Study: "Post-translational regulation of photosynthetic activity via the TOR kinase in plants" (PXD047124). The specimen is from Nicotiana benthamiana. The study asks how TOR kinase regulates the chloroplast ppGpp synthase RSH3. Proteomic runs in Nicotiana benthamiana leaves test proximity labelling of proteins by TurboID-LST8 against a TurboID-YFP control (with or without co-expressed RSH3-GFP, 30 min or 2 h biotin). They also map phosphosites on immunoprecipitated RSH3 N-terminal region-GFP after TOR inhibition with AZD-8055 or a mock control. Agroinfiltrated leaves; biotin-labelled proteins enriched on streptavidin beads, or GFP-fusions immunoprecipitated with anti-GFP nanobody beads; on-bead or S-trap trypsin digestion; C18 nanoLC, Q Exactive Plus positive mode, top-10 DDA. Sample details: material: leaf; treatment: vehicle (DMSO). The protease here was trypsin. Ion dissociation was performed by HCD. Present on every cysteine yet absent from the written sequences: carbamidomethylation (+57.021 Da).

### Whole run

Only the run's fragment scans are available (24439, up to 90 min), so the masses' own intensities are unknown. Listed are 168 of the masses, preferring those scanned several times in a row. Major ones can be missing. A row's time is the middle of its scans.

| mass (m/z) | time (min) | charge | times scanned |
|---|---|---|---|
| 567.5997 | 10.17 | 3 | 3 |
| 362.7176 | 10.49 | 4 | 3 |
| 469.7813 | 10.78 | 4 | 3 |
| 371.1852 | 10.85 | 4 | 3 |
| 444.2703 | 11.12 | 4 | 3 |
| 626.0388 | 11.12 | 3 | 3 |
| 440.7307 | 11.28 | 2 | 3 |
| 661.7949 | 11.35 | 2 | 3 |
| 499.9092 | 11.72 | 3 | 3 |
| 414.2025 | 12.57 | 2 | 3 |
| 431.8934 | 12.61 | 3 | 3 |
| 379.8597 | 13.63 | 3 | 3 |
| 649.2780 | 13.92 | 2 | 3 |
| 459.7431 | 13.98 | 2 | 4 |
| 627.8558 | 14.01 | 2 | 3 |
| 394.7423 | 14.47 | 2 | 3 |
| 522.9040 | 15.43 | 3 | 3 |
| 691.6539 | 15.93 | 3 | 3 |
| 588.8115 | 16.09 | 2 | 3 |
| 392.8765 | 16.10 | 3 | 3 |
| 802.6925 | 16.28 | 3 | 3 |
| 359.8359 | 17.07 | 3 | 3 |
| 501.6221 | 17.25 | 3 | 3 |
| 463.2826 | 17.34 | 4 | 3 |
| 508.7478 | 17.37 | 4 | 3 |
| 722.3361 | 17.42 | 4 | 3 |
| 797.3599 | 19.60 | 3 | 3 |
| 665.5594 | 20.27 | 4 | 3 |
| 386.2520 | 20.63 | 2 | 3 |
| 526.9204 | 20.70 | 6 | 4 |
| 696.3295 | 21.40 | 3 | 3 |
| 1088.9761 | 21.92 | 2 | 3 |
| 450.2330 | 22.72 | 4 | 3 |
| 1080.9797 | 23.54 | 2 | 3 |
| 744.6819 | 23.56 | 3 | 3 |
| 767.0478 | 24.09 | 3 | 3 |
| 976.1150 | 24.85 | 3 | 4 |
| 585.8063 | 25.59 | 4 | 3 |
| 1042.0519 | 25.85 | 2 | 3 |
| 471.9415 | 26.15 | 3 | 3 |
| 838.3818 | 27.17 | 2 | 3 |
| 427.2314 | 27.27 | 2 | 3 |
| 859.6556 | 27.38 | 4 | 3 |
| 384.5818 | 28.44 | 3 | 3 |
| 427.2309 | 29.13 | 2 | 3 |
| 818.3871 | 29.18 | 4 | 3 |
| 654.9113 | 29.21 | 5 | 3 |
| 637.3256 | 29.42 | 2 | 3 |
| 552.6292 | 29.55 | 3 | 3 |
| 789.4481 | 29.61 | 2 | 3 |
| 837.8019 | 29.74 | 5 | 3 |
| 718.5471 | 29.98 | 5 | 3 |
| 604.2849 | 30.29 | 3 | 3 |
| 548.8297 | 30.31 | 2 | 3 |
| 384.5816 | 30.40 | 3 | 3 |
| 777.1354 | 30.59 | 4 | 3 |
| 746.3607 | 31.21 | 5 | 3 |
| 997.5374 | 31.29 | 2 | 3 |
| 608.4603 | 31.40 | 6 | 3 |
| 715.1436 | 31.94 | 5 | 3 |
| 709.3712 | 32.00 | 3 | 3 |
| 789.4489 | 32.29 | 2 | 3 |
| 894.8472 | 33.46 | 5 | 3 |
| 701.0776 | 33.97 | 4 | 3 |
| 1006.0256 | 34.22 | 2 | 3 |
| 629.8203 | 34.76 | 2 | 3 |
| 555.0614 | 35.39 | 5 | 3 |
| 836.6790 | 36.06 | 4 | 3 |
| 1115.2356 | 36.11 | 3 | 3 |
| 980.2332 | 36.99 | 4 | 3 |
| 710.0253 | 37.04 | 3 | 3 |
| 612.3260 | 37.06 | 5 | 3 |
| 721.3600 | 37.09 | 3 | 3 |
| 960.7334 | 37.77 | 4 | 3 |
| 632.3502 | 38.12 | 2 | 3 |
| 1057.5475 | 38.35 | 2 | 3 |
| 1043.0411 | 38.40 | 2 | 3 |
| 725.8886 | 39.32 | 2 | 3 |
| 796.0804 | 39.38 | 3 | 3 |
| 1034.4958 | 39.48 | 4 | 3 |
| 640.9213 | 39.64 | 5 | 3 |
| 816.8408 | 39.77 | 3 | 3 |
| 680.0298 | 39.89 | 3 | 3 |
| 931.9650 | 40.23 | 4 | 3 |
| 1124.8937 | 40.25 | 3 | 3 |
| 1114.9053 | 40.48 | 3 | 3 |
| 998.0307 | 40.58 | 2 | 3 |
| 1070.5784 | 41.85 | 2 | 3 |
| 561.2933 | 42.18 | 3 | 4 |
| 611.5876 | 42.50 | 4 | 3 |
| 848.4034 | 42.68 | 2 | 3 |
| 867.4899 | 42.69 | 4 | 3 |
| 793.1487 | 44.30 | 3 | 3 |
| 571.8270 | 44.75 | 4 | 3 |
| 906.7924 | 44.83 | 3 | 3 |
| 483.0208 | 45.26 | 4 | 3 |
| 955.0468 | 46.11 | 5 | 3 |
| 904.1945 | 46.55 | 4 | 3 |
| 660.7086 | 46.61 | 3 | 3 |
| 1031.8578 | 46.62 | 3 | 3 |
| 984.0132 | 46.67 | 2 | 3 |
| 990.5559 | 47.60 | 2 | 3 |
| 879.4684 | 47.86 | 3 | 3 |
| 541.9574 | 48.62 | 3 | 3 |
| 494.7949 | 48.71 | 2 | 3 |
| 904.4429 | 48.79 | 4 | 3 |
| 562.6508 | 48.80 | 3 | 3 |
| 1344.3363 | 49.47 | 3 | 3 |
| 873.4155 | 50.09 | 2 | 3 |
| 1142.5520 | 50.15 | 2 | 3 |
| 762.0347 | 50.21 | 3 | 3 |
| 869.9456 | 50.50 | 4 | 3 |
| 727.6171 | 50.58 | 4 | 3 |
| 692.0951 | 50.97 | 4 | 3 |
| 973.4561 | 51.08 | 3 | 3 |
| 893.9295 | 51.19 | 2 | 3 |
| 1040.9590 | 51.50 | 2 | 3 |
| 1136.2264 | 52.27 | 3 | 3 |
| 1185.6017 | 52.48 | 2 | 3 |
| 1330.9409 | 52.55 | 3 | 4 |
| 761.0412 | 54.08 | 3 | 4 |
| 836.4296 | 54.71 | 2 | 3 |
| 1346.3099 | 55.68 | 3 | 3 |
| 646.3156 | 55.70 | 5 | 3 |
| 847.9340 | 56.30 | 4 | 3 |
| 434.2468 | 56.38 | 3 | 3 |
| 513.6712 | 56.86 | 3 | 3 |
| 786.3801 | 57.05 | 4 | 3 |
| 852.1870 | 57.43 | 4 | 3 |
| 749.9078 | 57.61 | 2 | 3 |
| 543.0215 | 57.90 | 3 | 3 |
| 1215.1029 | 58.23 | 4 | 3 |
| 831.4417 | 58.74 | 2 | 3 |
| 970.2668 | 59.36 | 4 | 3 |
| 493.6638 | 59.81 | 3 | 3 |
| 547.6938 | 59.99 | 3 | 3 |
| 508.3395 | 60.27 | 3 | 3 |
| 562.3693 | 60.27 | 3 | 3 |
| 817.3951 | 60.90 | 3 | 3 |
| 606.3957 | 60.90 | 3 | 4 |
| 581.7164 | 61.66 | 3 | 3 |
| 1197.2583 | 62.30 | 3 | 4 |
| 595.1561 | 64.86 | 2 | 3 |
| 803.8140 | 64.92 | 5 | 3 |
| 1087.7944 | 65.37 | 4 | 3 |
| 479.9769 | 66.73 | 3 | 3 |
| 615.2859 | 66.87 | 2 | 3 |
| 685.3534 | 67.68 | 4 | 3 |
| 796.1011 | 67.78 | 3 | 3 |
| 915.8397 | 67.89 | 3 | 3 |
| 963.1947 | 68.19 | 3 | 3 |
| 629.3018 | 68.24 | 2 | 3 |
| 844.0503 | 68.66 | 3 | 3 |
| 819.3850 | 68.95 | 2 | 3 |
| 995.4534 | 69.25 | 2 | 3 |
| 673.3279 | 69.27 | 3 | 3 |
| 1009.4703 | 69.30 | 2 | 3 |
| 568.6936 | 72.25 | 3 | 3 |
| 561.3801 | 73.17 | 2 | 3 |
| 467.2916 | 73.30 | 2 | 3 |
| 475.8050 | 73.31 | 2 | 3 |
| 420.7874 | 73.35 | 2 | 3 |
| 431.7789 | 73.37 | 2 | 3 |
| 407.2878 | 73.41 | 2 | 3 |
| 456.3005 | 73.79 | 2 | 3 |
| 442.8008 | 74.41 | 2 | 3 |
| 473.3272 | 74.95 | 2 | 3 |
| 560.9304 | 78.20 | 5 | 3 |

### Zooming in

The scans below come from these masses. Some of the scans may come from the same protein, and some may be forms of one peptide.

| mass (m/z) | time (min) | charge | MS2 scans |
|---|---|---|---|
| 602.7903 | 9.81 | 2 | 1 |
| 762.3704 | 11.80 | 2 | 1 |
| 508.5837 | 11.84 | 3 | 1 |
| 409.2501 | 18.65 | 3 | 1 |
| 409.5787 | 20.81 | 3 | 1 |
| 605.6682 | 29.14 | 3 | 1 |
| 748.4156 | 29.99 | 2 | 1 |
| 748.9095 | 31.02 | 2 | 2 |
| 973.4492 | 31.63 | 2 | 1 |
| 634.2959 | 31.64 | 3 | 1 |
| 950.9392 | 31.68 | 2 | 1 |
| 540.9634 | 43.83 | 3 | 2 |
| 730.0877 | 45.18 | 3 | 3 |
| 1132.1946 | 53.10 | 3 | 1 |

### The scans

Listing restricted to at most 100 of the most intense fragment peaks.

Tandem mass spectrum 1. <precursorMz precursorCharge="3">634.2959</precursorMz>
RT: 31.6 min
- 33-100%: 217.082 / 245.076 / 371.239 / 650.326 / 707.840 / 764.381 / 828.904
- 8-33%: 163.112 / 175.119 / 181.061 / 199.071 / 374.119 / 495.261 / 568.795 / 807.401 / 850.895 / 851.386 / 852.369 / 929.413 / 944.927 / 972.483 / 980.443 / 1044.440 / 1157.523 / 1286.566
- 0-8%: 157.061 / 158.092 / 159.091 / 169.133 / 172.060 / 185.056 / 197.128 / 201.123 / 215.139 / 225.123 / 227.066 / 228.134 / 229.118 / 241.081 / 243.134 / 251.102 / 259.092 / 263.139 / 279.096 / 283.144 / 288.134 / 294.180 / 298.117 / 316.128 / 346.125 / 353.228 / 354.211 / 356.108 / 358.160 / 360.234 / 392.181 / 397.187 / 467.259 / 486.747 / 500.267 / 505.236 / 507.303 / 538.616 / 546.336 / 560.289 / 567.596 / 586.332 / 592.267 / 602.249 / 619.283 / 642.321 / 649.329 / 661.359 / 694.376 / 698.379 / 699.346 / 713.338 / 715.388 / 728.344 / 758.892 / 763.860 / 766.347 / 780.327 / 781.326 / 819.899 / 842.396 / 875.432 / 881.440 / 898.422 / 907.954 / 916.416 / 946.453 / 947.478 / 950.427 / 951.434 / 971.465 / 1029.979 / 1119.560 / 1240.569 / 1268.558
Peaks accounted for:
| m/z | ion |
|---|---|
| 175.119 | y1 +R |
| 371.239 | y3 +PV |
| 649.329 | y5 +YD |
| 495.261 | y8(2+) +PSR |
| 568.795 | y9(2+) +F |
| 650.326 | y10(2+) +Y |
| 707.840 | y11(2+) +D |
| 764.381 | y12(2+) +I |
| 828.904 | y13(2+) +E |
| 245.076 | b2 +DE |
| 374.119 | b3 +E |
| 158.092 | y1-17 |
| 353.228 | y3-18 |
| 354.211 | y3-17 |
| 875.432 | y7-17 |
| 972.483 | y8-17 |
| 486.747 | y8-17(2+) |
| 1119.560 | y9-17 |
| 819.899 | y13-18(2+) |
| 227.066 | b2-18 |
| 356.108 | b3-18 |
| 217.082 | a2 |
| 346.125 | a3 |
| 169.133 | int PV-28 |
| 197.128 | int PV |
| 201.123 | int ID-28 |
| 215.139 | int EI-28 |
| 225.123 | int EI-18 |
| 229.118 | int ID |
| 241.081 | int EE-18 |
| 243.134 | int EI |
| 251.102 | int DY-28 |
| 259.092 | int EE |
| 279.096 | int DY |
| 358.160 | int EID |
| 392.181 | int IDY |
| 619.283 | int PSRYD |
Plausible peptides:
- DEEIDYFPSRYDPVR: 0.99

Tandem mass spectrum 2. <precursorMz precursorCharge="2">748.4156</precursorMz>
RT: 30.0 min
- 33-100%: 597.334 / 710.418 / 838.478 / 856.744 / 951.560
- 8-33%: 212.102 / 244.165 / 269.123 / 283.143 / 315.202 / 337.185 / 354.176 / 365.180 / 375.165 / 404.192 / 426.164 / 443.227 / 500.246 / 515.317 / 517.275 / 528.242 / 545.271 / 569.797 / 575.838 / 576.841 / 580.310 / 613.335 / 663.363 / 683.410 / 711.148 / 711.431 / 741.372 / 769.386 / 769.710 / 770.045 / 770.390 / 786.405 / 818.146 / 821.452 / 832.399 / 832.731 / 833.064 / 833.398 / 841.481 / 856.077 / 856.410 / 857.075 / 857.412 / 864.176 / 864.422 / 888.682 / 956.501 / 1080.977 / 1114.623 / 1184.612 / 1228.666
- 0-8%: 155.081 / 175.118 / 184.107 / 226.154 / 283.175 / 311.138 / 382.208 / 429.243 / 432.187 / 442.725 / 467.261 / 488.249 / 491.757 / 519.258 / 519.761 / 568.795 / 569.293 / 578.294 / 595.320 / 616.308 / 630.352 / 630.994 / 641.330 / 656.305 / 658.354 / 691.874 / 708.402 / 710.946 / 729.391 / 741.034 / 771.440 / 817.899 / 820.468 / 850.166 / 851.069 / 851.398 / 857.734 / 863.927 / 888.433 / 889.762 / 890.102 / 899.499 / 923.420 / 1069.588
Peaks accounted for:
| m/z | ion |
|---|---|
| 244.165 | y2 +PK |
| 315.202 | y3 +A |
| 429.243 | y4 +N |
| 597.334 | y6 +PA |
| 710.418 | y7 +L |
| 838.478 | y8 +Q |
| 951.560 | y9 +L |
| 1114.623 | y10 +Y |
| 1228.666 | y11 +N |
| 663.363 | y12(2+) +P |
| 691.874 | y13(2+) +G |
| 382.208 | b4 |
| 545.271 | b5 +Y |
| 658.354 | b6 +L |
| 786.405 | b7 +Q |
| 899.499 | b8 +L |
| 226.154 | y2-18 |
| 580.310 | y6-17 |
| 821.452 | y8-17 |
| 365.180 | b4-17 |
| 528.242 | b5-17 |
| 641.330 | b6-17 |
| 769.386 | b7-17 |
| 517.275 | a5 |
| 269.123 | int GPN |
| 354.176 | int PANA |
| 375.165 | int PNY |
| 432.187 | int GPNY |
| 488.249 | int PNYL |
| 519.258 | int NYLQ |
| 616.308 | int PNYLQ |
| 729.391 | int PNYLQL |
Plausible peptides:
- LGPNYLQLPANAPK: 0.99

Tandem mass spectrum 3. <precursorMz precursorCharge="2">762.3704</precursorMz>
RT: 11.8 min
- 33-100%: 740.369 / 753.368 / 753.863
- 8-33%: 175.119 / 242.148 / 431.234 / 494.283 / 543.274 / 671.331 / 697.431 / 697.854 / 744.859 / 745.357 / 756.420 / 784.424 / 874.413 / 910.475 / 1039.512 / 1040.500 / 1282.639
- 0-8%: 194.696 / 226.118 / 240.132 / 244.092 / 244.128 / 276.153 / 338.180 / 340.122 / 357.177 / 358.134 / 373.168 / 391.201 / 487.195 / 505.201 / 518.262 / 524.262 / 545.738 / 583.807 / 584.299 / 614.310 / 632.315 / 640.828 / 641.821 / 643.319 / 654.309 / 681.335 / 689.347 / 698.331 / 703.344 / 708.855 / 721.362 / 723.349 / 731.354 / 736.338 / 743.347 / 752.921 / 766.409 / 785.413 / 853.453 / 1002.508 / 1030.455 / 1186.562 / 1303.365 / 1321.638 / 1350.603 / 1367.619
Peaks accounted for:
| m/z | ion |
|---|---|
| 175.119 | y1 +R |
| 338.180 | y2 +Y |
| 494.283 | y3 +R |
| 583.807 | y9(2+) |
| 640.828 | y10(2+) +N |
| 697.854 | y11(2+) +N |
| 244.092 | b2 +EN |
| 358.134 | b3 +N |
| 505.201 | b4 +F |
| 1030.455 | b9 |
| 1186.562 | b10 +R |
| 874.413 | y7-17 |
| 1002.508 | y8-17 |
| 632.315 | y10-17(2+) |
| 689.347 | y11-17(2+) |
| 340.122 | b3-18 |
| 487.195 | b4-18 |
| 743.347 | b6-18 |
| 753.368 | precursor-18(2+) |
| 753.863 | precursor-17(2+) |
Plausible peptides:
- ENNFKQPGDRYR: 0.99

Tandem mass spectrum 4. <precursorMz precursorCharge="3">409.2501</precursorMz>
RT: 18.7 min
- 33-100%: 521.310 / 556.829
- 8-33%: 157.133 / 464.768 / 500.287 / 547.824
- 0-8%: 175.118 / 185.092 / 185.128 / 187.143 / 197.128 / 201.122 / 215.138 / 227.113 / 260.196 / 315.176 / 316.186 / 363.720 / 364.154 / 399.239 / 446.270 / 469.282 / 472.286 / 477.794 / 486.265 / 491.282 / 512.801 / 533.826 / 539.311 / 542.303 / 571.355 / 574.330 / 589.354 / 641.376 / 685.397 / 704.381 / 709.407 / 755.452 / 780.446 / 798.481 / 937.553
Peaks accounted for:
| m/z | ion |
|---|---|
| 316.186 | y3 +PSI |
| 472.286 | y4 +R |
| 571.355 | y5 +V |
| 685.397 | y6 +N |
| 798.481 | y7 +L |
| 477.794 | y8(2+) +R |
| 521.310 | y9(2+) +S |
| 556.829 | y10(2+) +A |
| 185.128 | b2 +LA |
| 547.824 | b10(2+) |
| 201.122 | y2-18 |
| 937.553 | y8-17 |
| 469.282 | y8-17(2+) |
| 512.801 | y9-17(2+) |
| 539.311 | b10-17(2+) |
| 157.133 | a2 |
| 185.092 | int PS |
| 315.176 | int ASR |
Plausible peptides:
- LASRLNVRPSI: 0.99

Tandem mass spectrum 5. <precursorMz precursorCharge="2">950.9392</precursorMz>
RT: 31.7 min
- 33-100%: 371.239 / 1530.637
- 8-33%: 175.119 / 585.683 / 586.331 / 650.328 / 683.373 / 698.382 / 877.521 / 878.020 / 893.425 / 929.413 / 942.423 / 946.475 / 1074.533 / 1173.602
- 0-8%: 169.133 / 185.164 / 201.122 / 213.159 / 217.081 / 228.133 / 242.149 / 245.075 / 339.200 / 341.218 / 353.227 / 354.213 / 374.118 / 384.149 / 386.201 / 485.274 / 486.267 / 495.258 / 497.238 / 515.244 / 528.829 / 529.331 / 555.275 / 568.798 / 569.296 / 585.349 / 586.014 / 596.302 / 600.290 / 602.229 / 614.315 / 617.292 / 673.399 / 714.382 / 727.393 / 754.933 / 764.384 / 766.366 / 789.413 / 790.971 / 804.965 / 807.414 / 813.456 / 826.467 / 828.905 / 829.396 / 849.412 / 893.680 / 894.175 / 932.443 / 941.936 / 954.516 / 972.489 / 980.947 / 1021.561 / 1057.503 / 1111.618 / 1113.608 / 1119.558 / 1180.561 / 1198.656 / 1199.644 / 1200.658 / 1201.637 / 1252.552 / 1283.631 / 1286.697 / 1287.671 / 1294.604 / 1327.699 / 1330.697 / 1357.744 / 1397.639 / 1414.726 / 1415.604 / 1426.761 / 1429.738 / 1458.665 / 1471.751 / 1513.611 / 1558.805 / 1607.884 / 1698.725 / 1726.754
Same neutral mass as scan 1, in a different charge state and at about the same time. The peaks in common include that scan's b3, y1, y3, y8(2+), y9(2+), y10(2+), y12(2+) and y13(2+).
Peaks accounted for:
| m/z | ion |
|---|---|
| 175.119 | y1 +R |
| 371.239 | y3 +PV |
| 486.267 | y4 +D |
| 495.258 | y8(2+) |
| 568.798 | y9(2+) +F |
| 650.328 | y10(2+) +Y |
| 764.384 | y12(2+) +ID |
| 828.905 | y13(2+) +E |
| 893.425 | y14(2+) +E |
| 245.075 | b2 +DE |
| 374.118 | b3 +E |
| 602.229 | b5 +ID |
| 1252.552 | b10 |
| 1415.604 | b11 +Y |
| 1530.637 | b12 +D |
| 1726.754 | b14 +PV |
| 353.227 | y3-18 |
| 354.213 | y3-17 |
| 972.489 | y8-17 |
| 1119.558 | y9-17 |
| 1397.639 | y11-17 |
| 1513.611 | b12-17 |
| 217.081 | a2 |
| 941.936 | precursor-18(2+) |
| 942.423 | precursor-17(2+) |
| 569.296 | y9(2+) isotope |
Plausible peptides:
- DEEIDYFPSRYDPVR: 0.99

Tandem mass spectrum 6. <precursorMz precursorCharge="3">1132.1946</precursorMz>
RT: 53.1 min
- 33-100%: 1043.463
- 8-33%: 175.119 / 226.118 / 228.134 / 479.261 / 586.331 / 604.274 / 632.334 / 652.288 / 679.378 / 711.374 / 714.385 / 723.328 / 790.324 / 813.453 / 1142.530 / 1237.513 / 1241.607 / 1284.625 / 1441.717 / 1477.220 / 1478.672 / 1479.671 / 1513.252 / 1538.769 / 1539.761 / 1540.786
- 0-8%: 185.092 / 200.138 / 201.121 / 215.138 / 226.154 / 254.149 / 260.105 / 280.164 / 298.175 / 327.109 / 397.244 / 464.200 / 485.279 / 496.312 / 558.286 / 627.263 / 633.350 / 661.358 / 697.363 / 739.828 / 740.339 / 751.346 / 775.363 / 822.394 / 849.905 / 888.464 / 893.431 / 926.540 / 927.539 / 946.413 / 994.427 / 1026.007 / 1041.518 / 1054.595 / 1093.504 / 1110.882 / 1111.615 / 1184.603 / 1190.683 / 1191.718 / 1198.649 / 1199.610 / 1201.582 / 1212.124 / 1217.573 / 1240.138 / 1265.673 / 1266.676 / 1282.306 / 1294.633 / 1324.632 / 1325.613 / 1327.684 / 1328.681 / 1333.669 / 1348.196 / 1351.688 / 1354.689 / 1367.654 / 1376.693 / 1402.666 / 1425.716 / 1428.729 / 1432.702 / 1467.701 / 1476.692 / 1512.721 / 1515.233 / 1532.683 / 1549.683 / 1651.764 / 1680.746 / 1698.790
Peaks accounted for:
| m/z | ion |
|---|---|
| 464.200 | y4 |
| 627.263 | y5 +Y |
| 790.324 | y6 +Y |
| 946.413 | y8 +GV |
| 1043.463 | y9 +P |
| 1142.530 | y10 +V |
| 1241.607 | y11 +V |
| 1354.689 | y12 +I |
| 1441.717 | y13 +S |
| 1538.769 | y14 +P |
| 1698.790 | y15 +C |
| 849.905 | y15(2+) |
| 228.134 | b2 +NI |
| 604.274 | b5 +DNF |
| 751.346 | b6 +F |
| 994.427 | b8 +NE |
| 1237.513 | b10 +NE |
| 1478.672 | b12 +QL |
| 1549.683 | b13 +A |
| 1532.683 | b13-17 |
| 200.138 | a2 |
| 254.149 | int VPG |
| 280.164 | int PSI-18 |
| 298.175 | int PSI |
| 397.244 | int PSIV |
| 496.312 | int PSIVV |
| 1479.671 | b12 isotope |
| 1539.761 | y14 isotope |
Plausible peptides:
- NIDNFFNENEQLAFCPSIVVPGVYYSDDK: 0.99

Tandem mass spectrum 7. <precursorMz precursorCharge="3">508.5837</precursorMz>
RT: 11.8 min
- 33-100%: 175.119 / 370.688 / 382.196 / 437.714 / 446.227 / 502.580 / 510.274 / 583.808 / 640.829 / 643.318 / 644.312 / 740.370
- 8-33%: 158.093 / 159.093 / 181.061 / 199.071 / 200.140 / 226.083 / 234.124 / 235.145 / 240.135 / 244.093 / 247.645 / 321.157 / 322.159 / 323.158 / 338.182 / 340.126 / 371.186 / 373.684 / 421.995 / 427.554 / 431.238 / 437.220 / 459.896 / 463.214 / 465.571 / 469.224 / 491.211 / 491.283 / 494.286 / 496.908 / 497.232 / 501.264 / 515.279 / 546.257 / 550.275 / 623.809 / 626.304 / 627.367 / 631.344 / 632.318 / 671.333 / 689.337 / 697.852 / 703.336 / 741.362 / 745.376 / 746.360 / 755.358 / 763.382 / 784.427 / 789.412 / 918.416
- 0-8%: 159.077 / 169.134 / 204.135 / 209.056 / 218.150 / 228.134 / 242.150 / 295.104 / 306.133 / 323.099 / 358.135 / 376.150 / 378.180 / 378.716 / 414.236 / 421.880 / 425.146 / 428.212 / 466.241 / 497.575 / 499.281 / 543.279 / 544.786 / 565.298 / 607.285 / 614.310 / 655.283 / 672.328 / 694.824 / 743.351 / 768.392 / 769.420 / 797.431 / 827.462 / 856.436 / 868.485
The same neutral mass as scan 3, in a different charge state and at about the same time. Shared peaks include scan 3's b2, b3, y1, y2, y3, y9(2+), y10(2+) and y11(2+).
Peaks accounted for:
| m/z | ion |
|---|---|
| 175.119 | y1 +R |
| 338.182 | y2 +Y |
| 494.286 | y3 +R |
| 247.645 | y3(2+) |
| 763.382 | y6 +PGD |
| 382.196 | y6(2+) |
| 446.227 | y7(2+) +Q |
| 510.274 | y8(2+) +K |
| 583.808 | y9(2+) +F |
| 640.829 | y10(2+) +N |
| 427.554 | y10(3+) |
| 697.852 | y11(2+) +N |
| 465.571 | y11(3+) |
| 244.093 | b2 +EN |
| 358.135 | b3 +N |
| 158.093 | y1-17 |
| 321.157 | y2-17 |
| 745.376 | y6-18 |
| 746.360 | y6-17 |
| 373.684 | y6-17(2+) |
| 437.220 | y7-18(2+) |
| 437.714 | y7-17(2+) |
| 501.264 | y8-18(2+) |
| 632.318 | y10-17(2+) |
| 689.337 | y11-17(2+) |
| 226.083 | b2-18 |
| 340.126 | b3-18 |
| 743.351 | b6-18 |
| 502.580 | precursor-18(3+) |
Plausible peptides:
- ENNFKQPGDRYR: 0.99

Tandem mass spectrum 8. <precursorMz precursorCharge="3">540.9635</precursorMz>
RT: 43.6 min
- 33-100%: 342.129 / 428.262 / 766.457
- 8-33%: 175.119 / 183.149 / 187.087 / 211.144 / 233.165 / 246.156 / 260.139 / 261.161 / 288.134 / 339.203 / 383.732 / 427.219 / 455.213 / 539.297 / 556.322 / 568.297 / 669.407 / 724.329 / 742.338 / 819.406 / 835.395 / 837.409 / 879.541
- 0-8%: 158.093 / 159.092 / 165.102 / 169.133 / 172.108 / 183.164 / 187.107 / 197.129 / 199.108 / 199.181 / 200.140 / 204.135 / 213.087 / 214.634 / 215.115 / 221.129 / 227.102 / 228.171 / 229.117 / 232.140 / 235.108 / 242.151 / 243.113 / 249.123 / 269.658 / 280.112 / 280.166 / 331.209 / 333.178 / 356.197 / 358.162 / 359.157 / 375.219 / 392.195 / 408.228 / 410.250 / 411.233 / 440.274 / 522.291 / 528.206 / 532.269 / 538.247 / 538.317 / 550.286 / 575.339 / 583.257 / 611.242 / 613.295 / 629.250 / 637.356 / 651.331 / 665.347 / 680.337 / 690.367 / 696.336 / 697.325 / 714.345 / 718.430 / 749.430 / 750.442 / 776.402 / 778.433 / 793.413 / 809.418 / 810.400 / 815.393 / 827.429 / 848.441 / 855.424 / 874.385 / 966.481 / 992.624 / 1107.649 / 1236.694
Peaks accounted for:
| m/z | ion |
|---|---|
| 175.119 | y1 +R |
| 232.140 | y2 +G |
| 331.209 | y3 +V |
| 428.262 | y4 +P |
| 214.634 | y4(2+) |
| 556.322 | y5 +Q |
| 669.407 | y6 +L |
| 766.457 | y7 +P |
| 383.732 | y7(2+) |
| 879.541 | y8 +L |
| 440.274 | y8(2+) |
| 992.624 | y9 +I |
| 1107.649 | y10 +D |
| 1236.694 | y11 +E |
| 288.134 | b2 +TW |
| 629.250 | b5 +PED |
| 742.338 | b6 +I |
| 855.424 | b7 +L |
| 158.093 | y1-17 |
| 215.115 | y2-17 |
| 410.250 | y4-18 |
| 411.233 | y4-17 |
| 539.297 | y5-17 |
| 749.430 | y7-17 |
| 375.219 | y7-17(2+) |
| 611.242 | b5-18 |
| 724.329 | b6-18 |
| 837.409 | b7-18 |
| 260.139 | a2 |
| 714.345 | a6 |
| 827.429 | a7 |
| 169.133 | int PV-28 |
| 183.149 | int LP-28 |
| 197.129 | int PV |
| 199.108 | int PE-28 |
| 211.144 | int LP |
| 227.102 | int PE |
| 229.117 | int DI |
| 242.151 | int LQ |
| 339.203 | int PLQ |
| 342.129 | int PED |
| 358.162 | int EDI |
| 455.213 | int PEDI |
| 528.206 | int WPED |
| 568.297 | int PEDIL |
| 665.347 | int PEDILP |
| 159.092 | imm W |
Plausible peptides:
- TWPEDILPLQPVGR: 0.99

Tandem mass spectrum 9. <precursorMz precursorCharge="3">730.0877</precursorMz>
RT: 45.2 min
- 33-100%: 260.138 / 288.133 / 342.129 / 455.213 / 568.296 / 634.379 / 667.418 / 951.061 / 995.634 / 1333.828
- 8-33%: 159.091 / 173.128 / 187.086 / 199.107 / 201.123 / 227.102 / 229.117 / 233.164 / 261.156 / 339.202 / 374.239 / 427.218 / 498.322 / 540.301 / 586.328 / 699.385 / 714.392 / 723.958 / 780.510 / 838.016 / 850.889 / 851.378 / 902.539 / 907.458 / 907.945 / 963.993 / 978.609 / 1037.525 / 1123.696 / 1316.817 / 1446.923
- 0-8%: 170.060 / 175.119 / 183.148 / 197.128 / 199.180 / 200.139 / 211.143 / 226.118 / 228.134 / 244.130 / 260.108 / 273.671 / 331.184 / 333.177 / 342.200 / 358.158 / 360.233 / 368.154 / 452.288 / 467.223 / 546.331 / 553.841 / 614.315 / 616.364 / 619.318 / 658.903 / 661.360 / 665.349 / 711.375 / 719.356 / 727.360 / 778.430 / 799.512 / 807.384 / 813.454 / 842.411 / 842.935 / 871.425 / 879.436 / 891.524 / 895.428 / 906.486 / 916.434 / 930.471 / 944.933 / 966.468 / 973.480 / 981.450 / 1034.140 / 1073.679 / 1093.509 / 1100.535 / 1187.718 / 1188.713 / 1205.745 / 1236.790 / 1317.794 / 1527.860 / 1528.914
Compared with scan 8, the neutral mass is about 567.37 Da heavier. Recurring here: scan 8's b2. Moved by the same mass, divided by the ion's charge: that scan's y2 to 799.512 (y7 here), y4 to 995.634 (y9 here), y4(2+) to 498.322 (y9(2+) here), y5 to 1123.696 (y10 here), y6 to 1236.790 (y11 here).
Peaks accounted for:
| m/z | ion |
|---|---|
| 261.156 | y2 +NK |
| 374.239 | y3 +L |
| 799.512 | y7 |
| 995.634 | y9 +PV |
| 498.322 | y9(2+) |
| 1123.696 | y10 +Q |
| 1236.790 | y11 +L |
| 1333.828 | y12 +P |
| 667.418 | y12(2+) |
| 1446.923 | y13 +L |
| 723.958 | y13(2+) |
| 780.510 | y14(2+) +I |
| 838.016 | y15(2+) +D |
| 902.539 | y16(2+) +E |
| 951.061 | y17(2+) +P |
| 634.379 | y17(3+) |
| 288.133 | b2 +TW |
| 244.130 | y2-17 |
| 978.609 | y9-17 |
| 553.841 | y10-17(2+) |
| 1316.817 | y12-17 |
| 658.903 | y12-17(2+) |
| 260.138 | a2 |
| 183.148 | int LP-28 |
| 197.128 | int PV |
| 199.107 | int PE-28 |
| 200.139 | int LN-28 |
| 201.123 | int DI-28 |
| 211.143 | int LP |
| 226.118 | int QP |
| 227.102 | int PE |
| 228.134 | int LN |
| 229.117 | int DI |
| 339.202 | int PLQ |
| 342.129 | int PED |
| 342.200 | int DIL |
| 358.158 | int EDI |
| 452.288 | int LPLQ |
| 455.213 | int PEDI |
| 568.296 | int PEDIL |
| 665.349 | int PEDILP |
| 159.091 | imm W |
Plausible peptides:
- TWPEDILPLQPVGRLVLNK: 0.99

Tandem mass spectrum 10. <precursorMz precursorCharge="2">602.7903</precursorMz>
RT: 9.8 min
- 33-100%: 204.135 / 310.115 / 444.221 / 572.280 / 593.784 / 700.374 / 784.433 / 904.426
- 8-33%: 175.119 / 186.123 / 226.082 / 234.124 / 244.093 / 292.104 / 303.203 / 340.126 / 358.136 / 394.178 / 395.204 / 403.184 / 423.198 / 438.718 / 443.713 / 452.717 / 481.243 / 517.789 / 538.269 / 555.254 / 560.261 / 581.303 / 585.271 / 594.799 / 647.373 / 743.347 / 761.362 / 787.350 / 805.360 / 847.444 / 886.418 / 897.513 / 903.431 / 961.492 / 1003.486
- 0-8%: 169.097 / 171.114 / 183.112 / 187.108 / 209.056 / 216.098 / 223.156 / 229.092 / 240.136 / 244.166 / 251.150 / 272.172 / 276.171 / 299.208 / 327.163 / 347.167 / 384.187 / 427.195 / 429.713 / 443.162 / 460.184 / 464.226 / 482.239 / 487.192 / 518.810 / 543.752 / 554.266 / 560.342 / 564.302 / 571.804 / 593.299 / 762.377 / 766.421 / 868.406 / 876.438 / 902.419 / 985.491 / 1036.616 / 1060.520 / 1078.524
Relative to scan 3, the neutral mass is about 319.16 Da lighter. The peaks in common include scan 3's b2, b3 and y1. Shifted by that mass, divided by the ion's charge: that scan's y10(2+) to 481.243 (y8(2+) here), y11(2+) to 538.269 (y9(2+) here).
Peaks accounted for:
| m/z | ion |
|---|---|
| 175.119 | y1 +R |
| 347.167 | y3 +GD |
| 444.221 | y4 +P |
| 572.280 | y5 +Q |
| 700.374 | y6 +K |
| 847.444 | y7 +F |
| 961.492 | y8 +N |
| 481.243 | y8(2+) |
| 538.269 | y9(2+) +N |
| 244.093 | b2 +EN |
| 358.136 | b3 +N |
| 761.362 | b6 +FKQ |
| 429.713 | b7(2+) +P |
| 427.195 | y4-17 |
| 554.266 | y5-18 |
| 555.254 | y5-17 |
| 226.082 | b2-18 |
| 340.126 | b3-18 |
| 487.192 | b4-18 |
| 743.347 | b6-18 |
| 216.098 | a2 |
| 593.784 | precursor-18(2+) |
| 229.092 | int NN |
| 276.171 | int FK |
Plausible peptides:
- ENNFKQPGDR: 0.99

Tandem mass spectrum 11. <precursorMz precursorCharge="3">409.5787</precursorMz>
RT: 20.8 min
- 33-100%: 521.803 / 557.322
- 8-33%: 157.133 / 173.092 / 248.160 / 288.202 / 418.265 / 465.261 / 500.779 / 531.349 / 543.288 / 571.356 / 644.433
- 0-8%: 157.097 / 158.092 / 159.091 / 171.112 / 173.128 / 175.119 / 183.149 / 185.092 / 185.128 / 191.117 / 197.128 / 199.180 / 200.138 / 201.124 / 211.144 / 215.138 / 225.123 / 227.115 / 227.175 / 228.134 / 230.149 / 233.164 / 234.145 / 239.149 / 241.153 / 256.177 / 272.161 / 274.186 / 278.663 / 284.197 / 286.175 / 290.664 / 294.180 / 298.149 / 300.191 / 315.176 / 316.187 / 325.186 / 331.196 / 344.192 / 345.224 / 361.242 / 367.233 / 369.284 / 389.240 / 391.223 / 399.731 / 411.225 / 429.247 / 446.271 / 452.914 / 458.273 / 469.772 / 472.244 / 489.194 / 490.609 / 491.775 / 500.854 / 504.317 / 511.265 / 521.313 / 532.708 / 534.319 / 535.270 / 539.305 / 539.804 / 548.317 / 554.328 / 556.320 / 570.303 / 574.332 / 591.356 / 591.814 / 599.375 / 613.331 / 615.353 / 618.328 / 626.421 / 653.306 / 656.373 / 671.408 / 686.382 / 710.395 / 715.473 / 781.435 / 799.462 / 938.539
Against scan 4, this peptide measures about 0.99 Da heavier. Recurring here: that scan's b2, y3 and y5. Moved by the same mass, divided by the ion's charge: that scan's b10(2+) to 548.317, y6 to 686.382, y7 to 799.462, y9(2+) to 521.803, y10(2+) to 557.322.
Peaks accounted for:
| m/z | ion |
|---|---|
| 316.187 | y3 +PSI |
| 571.356 | y5 +VR |
| 686.382 | y6 +N(+0.98) |
| 799.462 | y7 +L |
| 521.803 | y9(2+) +SR |
| 557.322 | y10(2+) +A |
| 185.128 | b2 +LA |
| 272.161 | b3 +S |
| 656.373 | b6 +RLN(+0.98) |
| 548.317 | b10(2+) |
| 201.124 | y2-18 |
| 228.134 | y4-17(2+) |
| 554.328 | y5-17 |
| 938.539 | y8-17 |
| 469.772 | y8-17(2+) |
| 539.804 | b10-17(2+) |
| 157.133 | a2 |
| 315.176 | int ASR |
Plausible peptides:
- LASRLN(+0.98)VRPSI: 0.99

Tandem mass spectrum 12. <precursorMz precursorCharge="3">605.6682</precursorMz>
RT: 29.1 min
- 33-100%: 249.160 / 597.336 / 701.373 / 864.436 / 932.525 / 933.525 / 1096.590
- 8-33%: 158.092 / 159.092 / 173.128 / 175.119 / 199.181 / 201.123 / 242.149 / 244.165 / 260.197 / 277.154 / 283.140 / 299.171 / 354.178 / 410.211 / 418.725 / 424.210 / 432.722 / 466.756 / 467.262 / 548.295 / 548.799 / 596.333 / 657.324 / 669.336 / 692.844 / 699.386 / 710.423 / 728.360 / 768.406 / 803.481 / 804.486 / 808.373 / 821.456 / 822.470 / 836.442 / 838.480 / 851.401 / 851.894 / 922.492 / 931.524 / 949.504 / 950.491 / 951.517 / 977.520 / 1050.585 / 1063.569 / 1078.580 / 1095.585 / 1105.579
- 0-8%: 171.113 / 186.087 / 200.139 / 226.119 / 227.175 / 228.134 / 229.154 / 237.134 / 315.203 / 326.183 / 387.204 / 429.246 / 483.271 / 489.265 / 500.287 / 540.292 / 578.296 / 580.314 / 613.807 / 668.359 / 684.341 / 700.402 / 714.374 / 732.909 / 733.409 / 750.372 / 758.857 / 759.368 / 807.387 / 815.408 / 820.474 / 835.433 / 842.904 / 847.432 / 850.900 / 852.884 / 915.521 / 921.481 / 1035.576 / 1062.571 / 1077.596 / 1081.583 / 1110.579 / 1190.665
Compared with scan 2, the neutral mass is about 319.17 Da heavier. Recurring here: that scan's y2, y3, y4, y6, y7 and y8. Moved by the same mass: scan 2's b4 to 701.373 (b6 here), b5 to 864.436 (b7 here), b6 to 977.520 (b8 here), b7 to 1105.579 (b9 here).
Peaks accounted for:
| m/z | ion |
|---|---|
| 244.165 | y2 +PK |
| 315.203 | y3 +A |
| 429.246 | y4 +N |
| 500.287 | y5 +A |
| 597.336 | y6 +P |
| 299.171 | y6(2+) |
| 710.423 | y7 +L |
| 838.480 | y8 +Q |
| 701.373 | b6 |
| 864.436 | b7 +Y |
| 432.722 | b7(2+) |
| 977.520 | b8 +L |
| 489.265 | b8(2+) |
| 1105.579 | b9 +Q |
| 580.314 | y6-17 |
| 821.456 | y8-17 |
| 684.341 | b6-17 |
| 424.210 | b7-17(2+) |
| 836.442 | a7 |
| 283.140 | int PAN |
| 354.178 | int PANA |
Plausible peptides:
- YRLGPNYLQLPANAPK: 0.99

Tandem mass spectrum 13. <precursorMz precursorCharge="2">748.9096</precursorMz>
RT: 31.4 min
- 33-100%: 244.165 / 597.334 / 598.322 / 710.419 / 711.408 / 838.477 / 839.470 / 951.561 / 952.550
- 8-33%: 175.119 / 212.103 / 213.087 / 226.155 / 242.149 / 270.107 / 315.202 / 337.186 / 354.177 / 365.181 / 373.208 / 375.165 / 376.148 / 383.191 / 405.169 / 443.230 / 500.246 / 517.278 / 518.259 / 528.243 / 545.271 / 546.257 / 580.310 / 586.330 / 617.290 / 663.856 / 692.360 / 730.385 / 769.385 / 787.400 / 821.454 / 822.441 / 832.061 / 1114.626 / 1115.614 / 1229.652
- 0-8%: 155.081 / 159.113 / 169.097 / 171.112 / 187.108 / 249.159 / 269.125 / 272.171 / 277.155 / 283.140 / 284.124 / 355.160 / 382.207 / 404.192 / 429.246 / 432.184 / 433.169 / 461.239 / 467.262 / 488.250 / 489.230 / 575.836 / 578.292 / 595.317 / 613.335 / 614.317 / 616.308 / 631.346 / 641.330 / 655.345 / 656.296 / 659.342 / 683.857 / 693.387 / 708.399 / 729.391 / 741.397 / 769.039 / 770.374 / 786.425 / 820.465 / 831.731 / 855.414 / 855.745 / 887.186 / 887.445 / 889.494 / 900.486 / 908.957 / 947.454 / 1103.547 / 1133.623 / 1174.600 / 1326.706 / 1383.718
Against scan 2, the neutral mass is about 0.99 Da heavier. The peaks in common include scan 2's y2, y3, y4, y6, y7, y8, y9 and y10. Shifted by that mass: that scan's b4 to 383.191, b5 to 546.257, b6 to 659.342, b7 to 787.400, b8 to 900.486.
Peaks accounted for:
| m/z | ion |
|---|---|
| 244.165 | y2 +PK |
| 315.202 | y3 +A |
| 429.246 | y4 +N |
| 597.334 | y6 +PA |
| 710.419 | y7 +L |
| 838.477 | y8 +Q |
| 951.561 | y9 +L |
| 1114.626 | y10 +Y |
| 1229.652 | y11 +N(+0.98) |
| 1326.706 | y12 +P |
| 663.856 | y12(2+) |
| 1383.718 | y13 +G |
| 692.360 | y13(2+) |
| 171.112 | b2 +LG |
| 383.191 | b4 +PN(+0.98) |
| 546.257 | b5 +Y |
| 659.342 | b6 +L |
| 787.400 | b7 +Q |
| 900.486 | b8 +L |
| 226.155 | y2-18 |
| 580.310 | y6-17 |
| 693.387 | y7-17 |
| 821.454 | y8-17 |
| 655.345 | y12-17(2+) |
| 683.857 | y13-17(2+) |
| 365.181 | b4-18 |
| 528.243 | b5-18 |
| 641.330 | b6-18 |
| 769.385 | b7-18 |
| 770.374 | b7-17 |
| 518.259 | a5 |
| 631.346 | a6 |
| 155.081 | int GP |
| 169.097 | int PA |
| 213.087 | int PN(+0.98) |
| 242.149 | int LQ |
| 249.159 | int YL-28 |
| 270.107 | int GPN(+0.98) |
| 277.155 | int YL |
| 283.140 | int PAN |
| 354.177 | int PANA |
| 376.148 | int PN(+0.98)Y |
| 433.169 | int GPN(+0.98)Y |
| 489.230 | int PN(+0.98)YL |
| 617.290 | int PN(+0.98)YLQ |
Plausible peptides:
- LGPN(+0.98)YLQLPANAPK: 0.95

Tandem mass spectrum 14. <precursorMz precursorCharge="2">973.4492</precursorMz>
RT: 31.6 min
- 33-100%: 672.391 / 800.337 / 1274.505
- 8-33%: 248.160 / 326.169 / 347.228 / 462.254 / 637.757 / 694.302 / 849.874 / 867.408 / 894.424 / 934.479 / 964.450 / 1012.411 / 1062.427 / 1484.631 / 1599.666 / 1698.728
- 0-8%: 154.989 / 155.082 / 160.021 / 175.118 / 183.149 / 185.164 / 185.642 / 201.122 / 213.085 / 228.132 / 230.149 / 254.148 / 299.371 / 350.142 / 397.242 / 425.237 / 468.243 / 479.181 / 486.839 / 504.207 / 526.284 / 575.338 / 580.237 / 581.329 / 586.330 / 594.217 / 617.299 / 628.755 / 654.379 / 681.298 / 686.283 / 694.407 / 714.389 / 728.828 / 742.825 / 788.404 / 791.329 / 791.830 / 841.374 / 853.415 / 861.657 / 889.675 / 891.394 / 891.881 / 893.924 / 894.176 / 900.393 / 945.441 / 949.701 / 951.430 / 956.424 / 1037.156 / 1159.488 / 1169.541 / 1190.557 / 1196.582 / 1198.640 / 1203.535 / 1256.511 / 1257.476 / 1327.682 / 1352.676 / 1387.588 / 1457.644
Peaks accounted for:
| m/z | ion |
|---|---|
| 248.160 | y2 +TK |
| 347.228 | y3 +V |
| 462.254 | y4 +D |
| 575.338 | y5 +L |
| 672.391 | y6 +P |
| 934.479 | y8 +FD |
| 1196.582 | y10 +FD |
| 1352.676 | y11 +R |
| 867.408 | y14(2+) +HED |
| 213.085 | b2 +PD |
| 350.142 | b3 +H |
| 479.181 | b4 +E |
| 594.217 | b5 +D |
| 1012.411 | b8 +RFD |
| 1159.488 | b9 +F |
| 580.237 | b9(2+) |
| 1274.505 | b10 +D |
| 637.757 | b10(2+) |
| 686.283 | b11(2+) +P |
| 1484.631 | b12 +L |
| 742.825 | b12(2+) |
| 1599.666 | b13 +D |
| 800.337 | b13(2+) |
| 1698.728 | b14 +V |
| 849.874 | b14(2+) |
| 900.393 | b15(2+) +T |
| 230.149 | y2-18 |
| 654.379 | y6-18 |
| 1256.511 | b10-18 |
| 1257.476 | b10-17 |
| 628.755 | b10-18(2+) |
| 791.329 | b13-18(2+) |
| 791.830 | b13-17(2+) |
| 891.394 | b15-18(2+) |
| 891.881 | b15-17(2+) |
| 964.450 | precursor-18(2+) |
| 201.122 | int VT |
| 326.169 | int DPL |
| 425.237 | int PLDV |
| 526.284 | int PLDVT |
Plausible peptides:
- PDHEDRFDFDPLDVTK: 0.99

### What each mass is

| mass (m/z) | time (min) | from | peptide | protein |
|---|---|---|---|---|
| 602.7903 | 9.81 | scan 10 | ENNFKQPGDR | cat1 |
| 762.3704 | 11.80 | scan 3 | ENNFKQPGDRYR | cat1 |
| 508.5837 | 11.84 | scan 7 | ENNFKQPGDRYR | cat1 |
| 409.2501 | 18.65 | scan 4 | LASRLNVRPSI | cat1 |
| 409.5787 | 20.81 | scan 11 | LASRLN(+0.98)VRPSI | cat1 |
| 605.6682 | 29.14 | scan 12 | YRLGPNYLQLPANAPK | cat1 |
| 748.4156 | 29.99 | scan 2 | LGPNYLQLPANAPK | cat1 |
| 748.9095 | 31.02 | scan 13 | LGPN(+0.98)YLQLPANAPK | cat1 |
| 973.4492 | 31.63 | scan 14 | PDHEDRFDFDPLDVTK | cat1 |
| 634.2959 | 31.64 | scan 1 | DEEIDYFPSRYDPVR | cat1 |
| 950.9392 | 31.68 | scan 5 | DEEIDYFPSRYDPVR | cat1 |
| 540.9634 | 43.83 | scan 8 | TWPEDILPLQPVGR | cat1 |
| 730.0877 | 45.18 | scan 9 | TWPEDILPLQPVGRLVLNK | cat1 |
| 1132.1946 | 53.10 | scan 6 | NIDNFFNENEQLAFCPSIVVPGVYYSDDK | cat1 |

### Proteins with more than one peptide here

- Scans 1, 2, 3, 4, 5, 6, 7, 8, 9, 10, 11, 12, 13 and 14: 10 peptides of Catalase (cat1, L0SS91, Nicotiana tabacum). These scans cover residues 276-339, 354-369, 387-401, 425-436 and 482-492 of its 492 residues.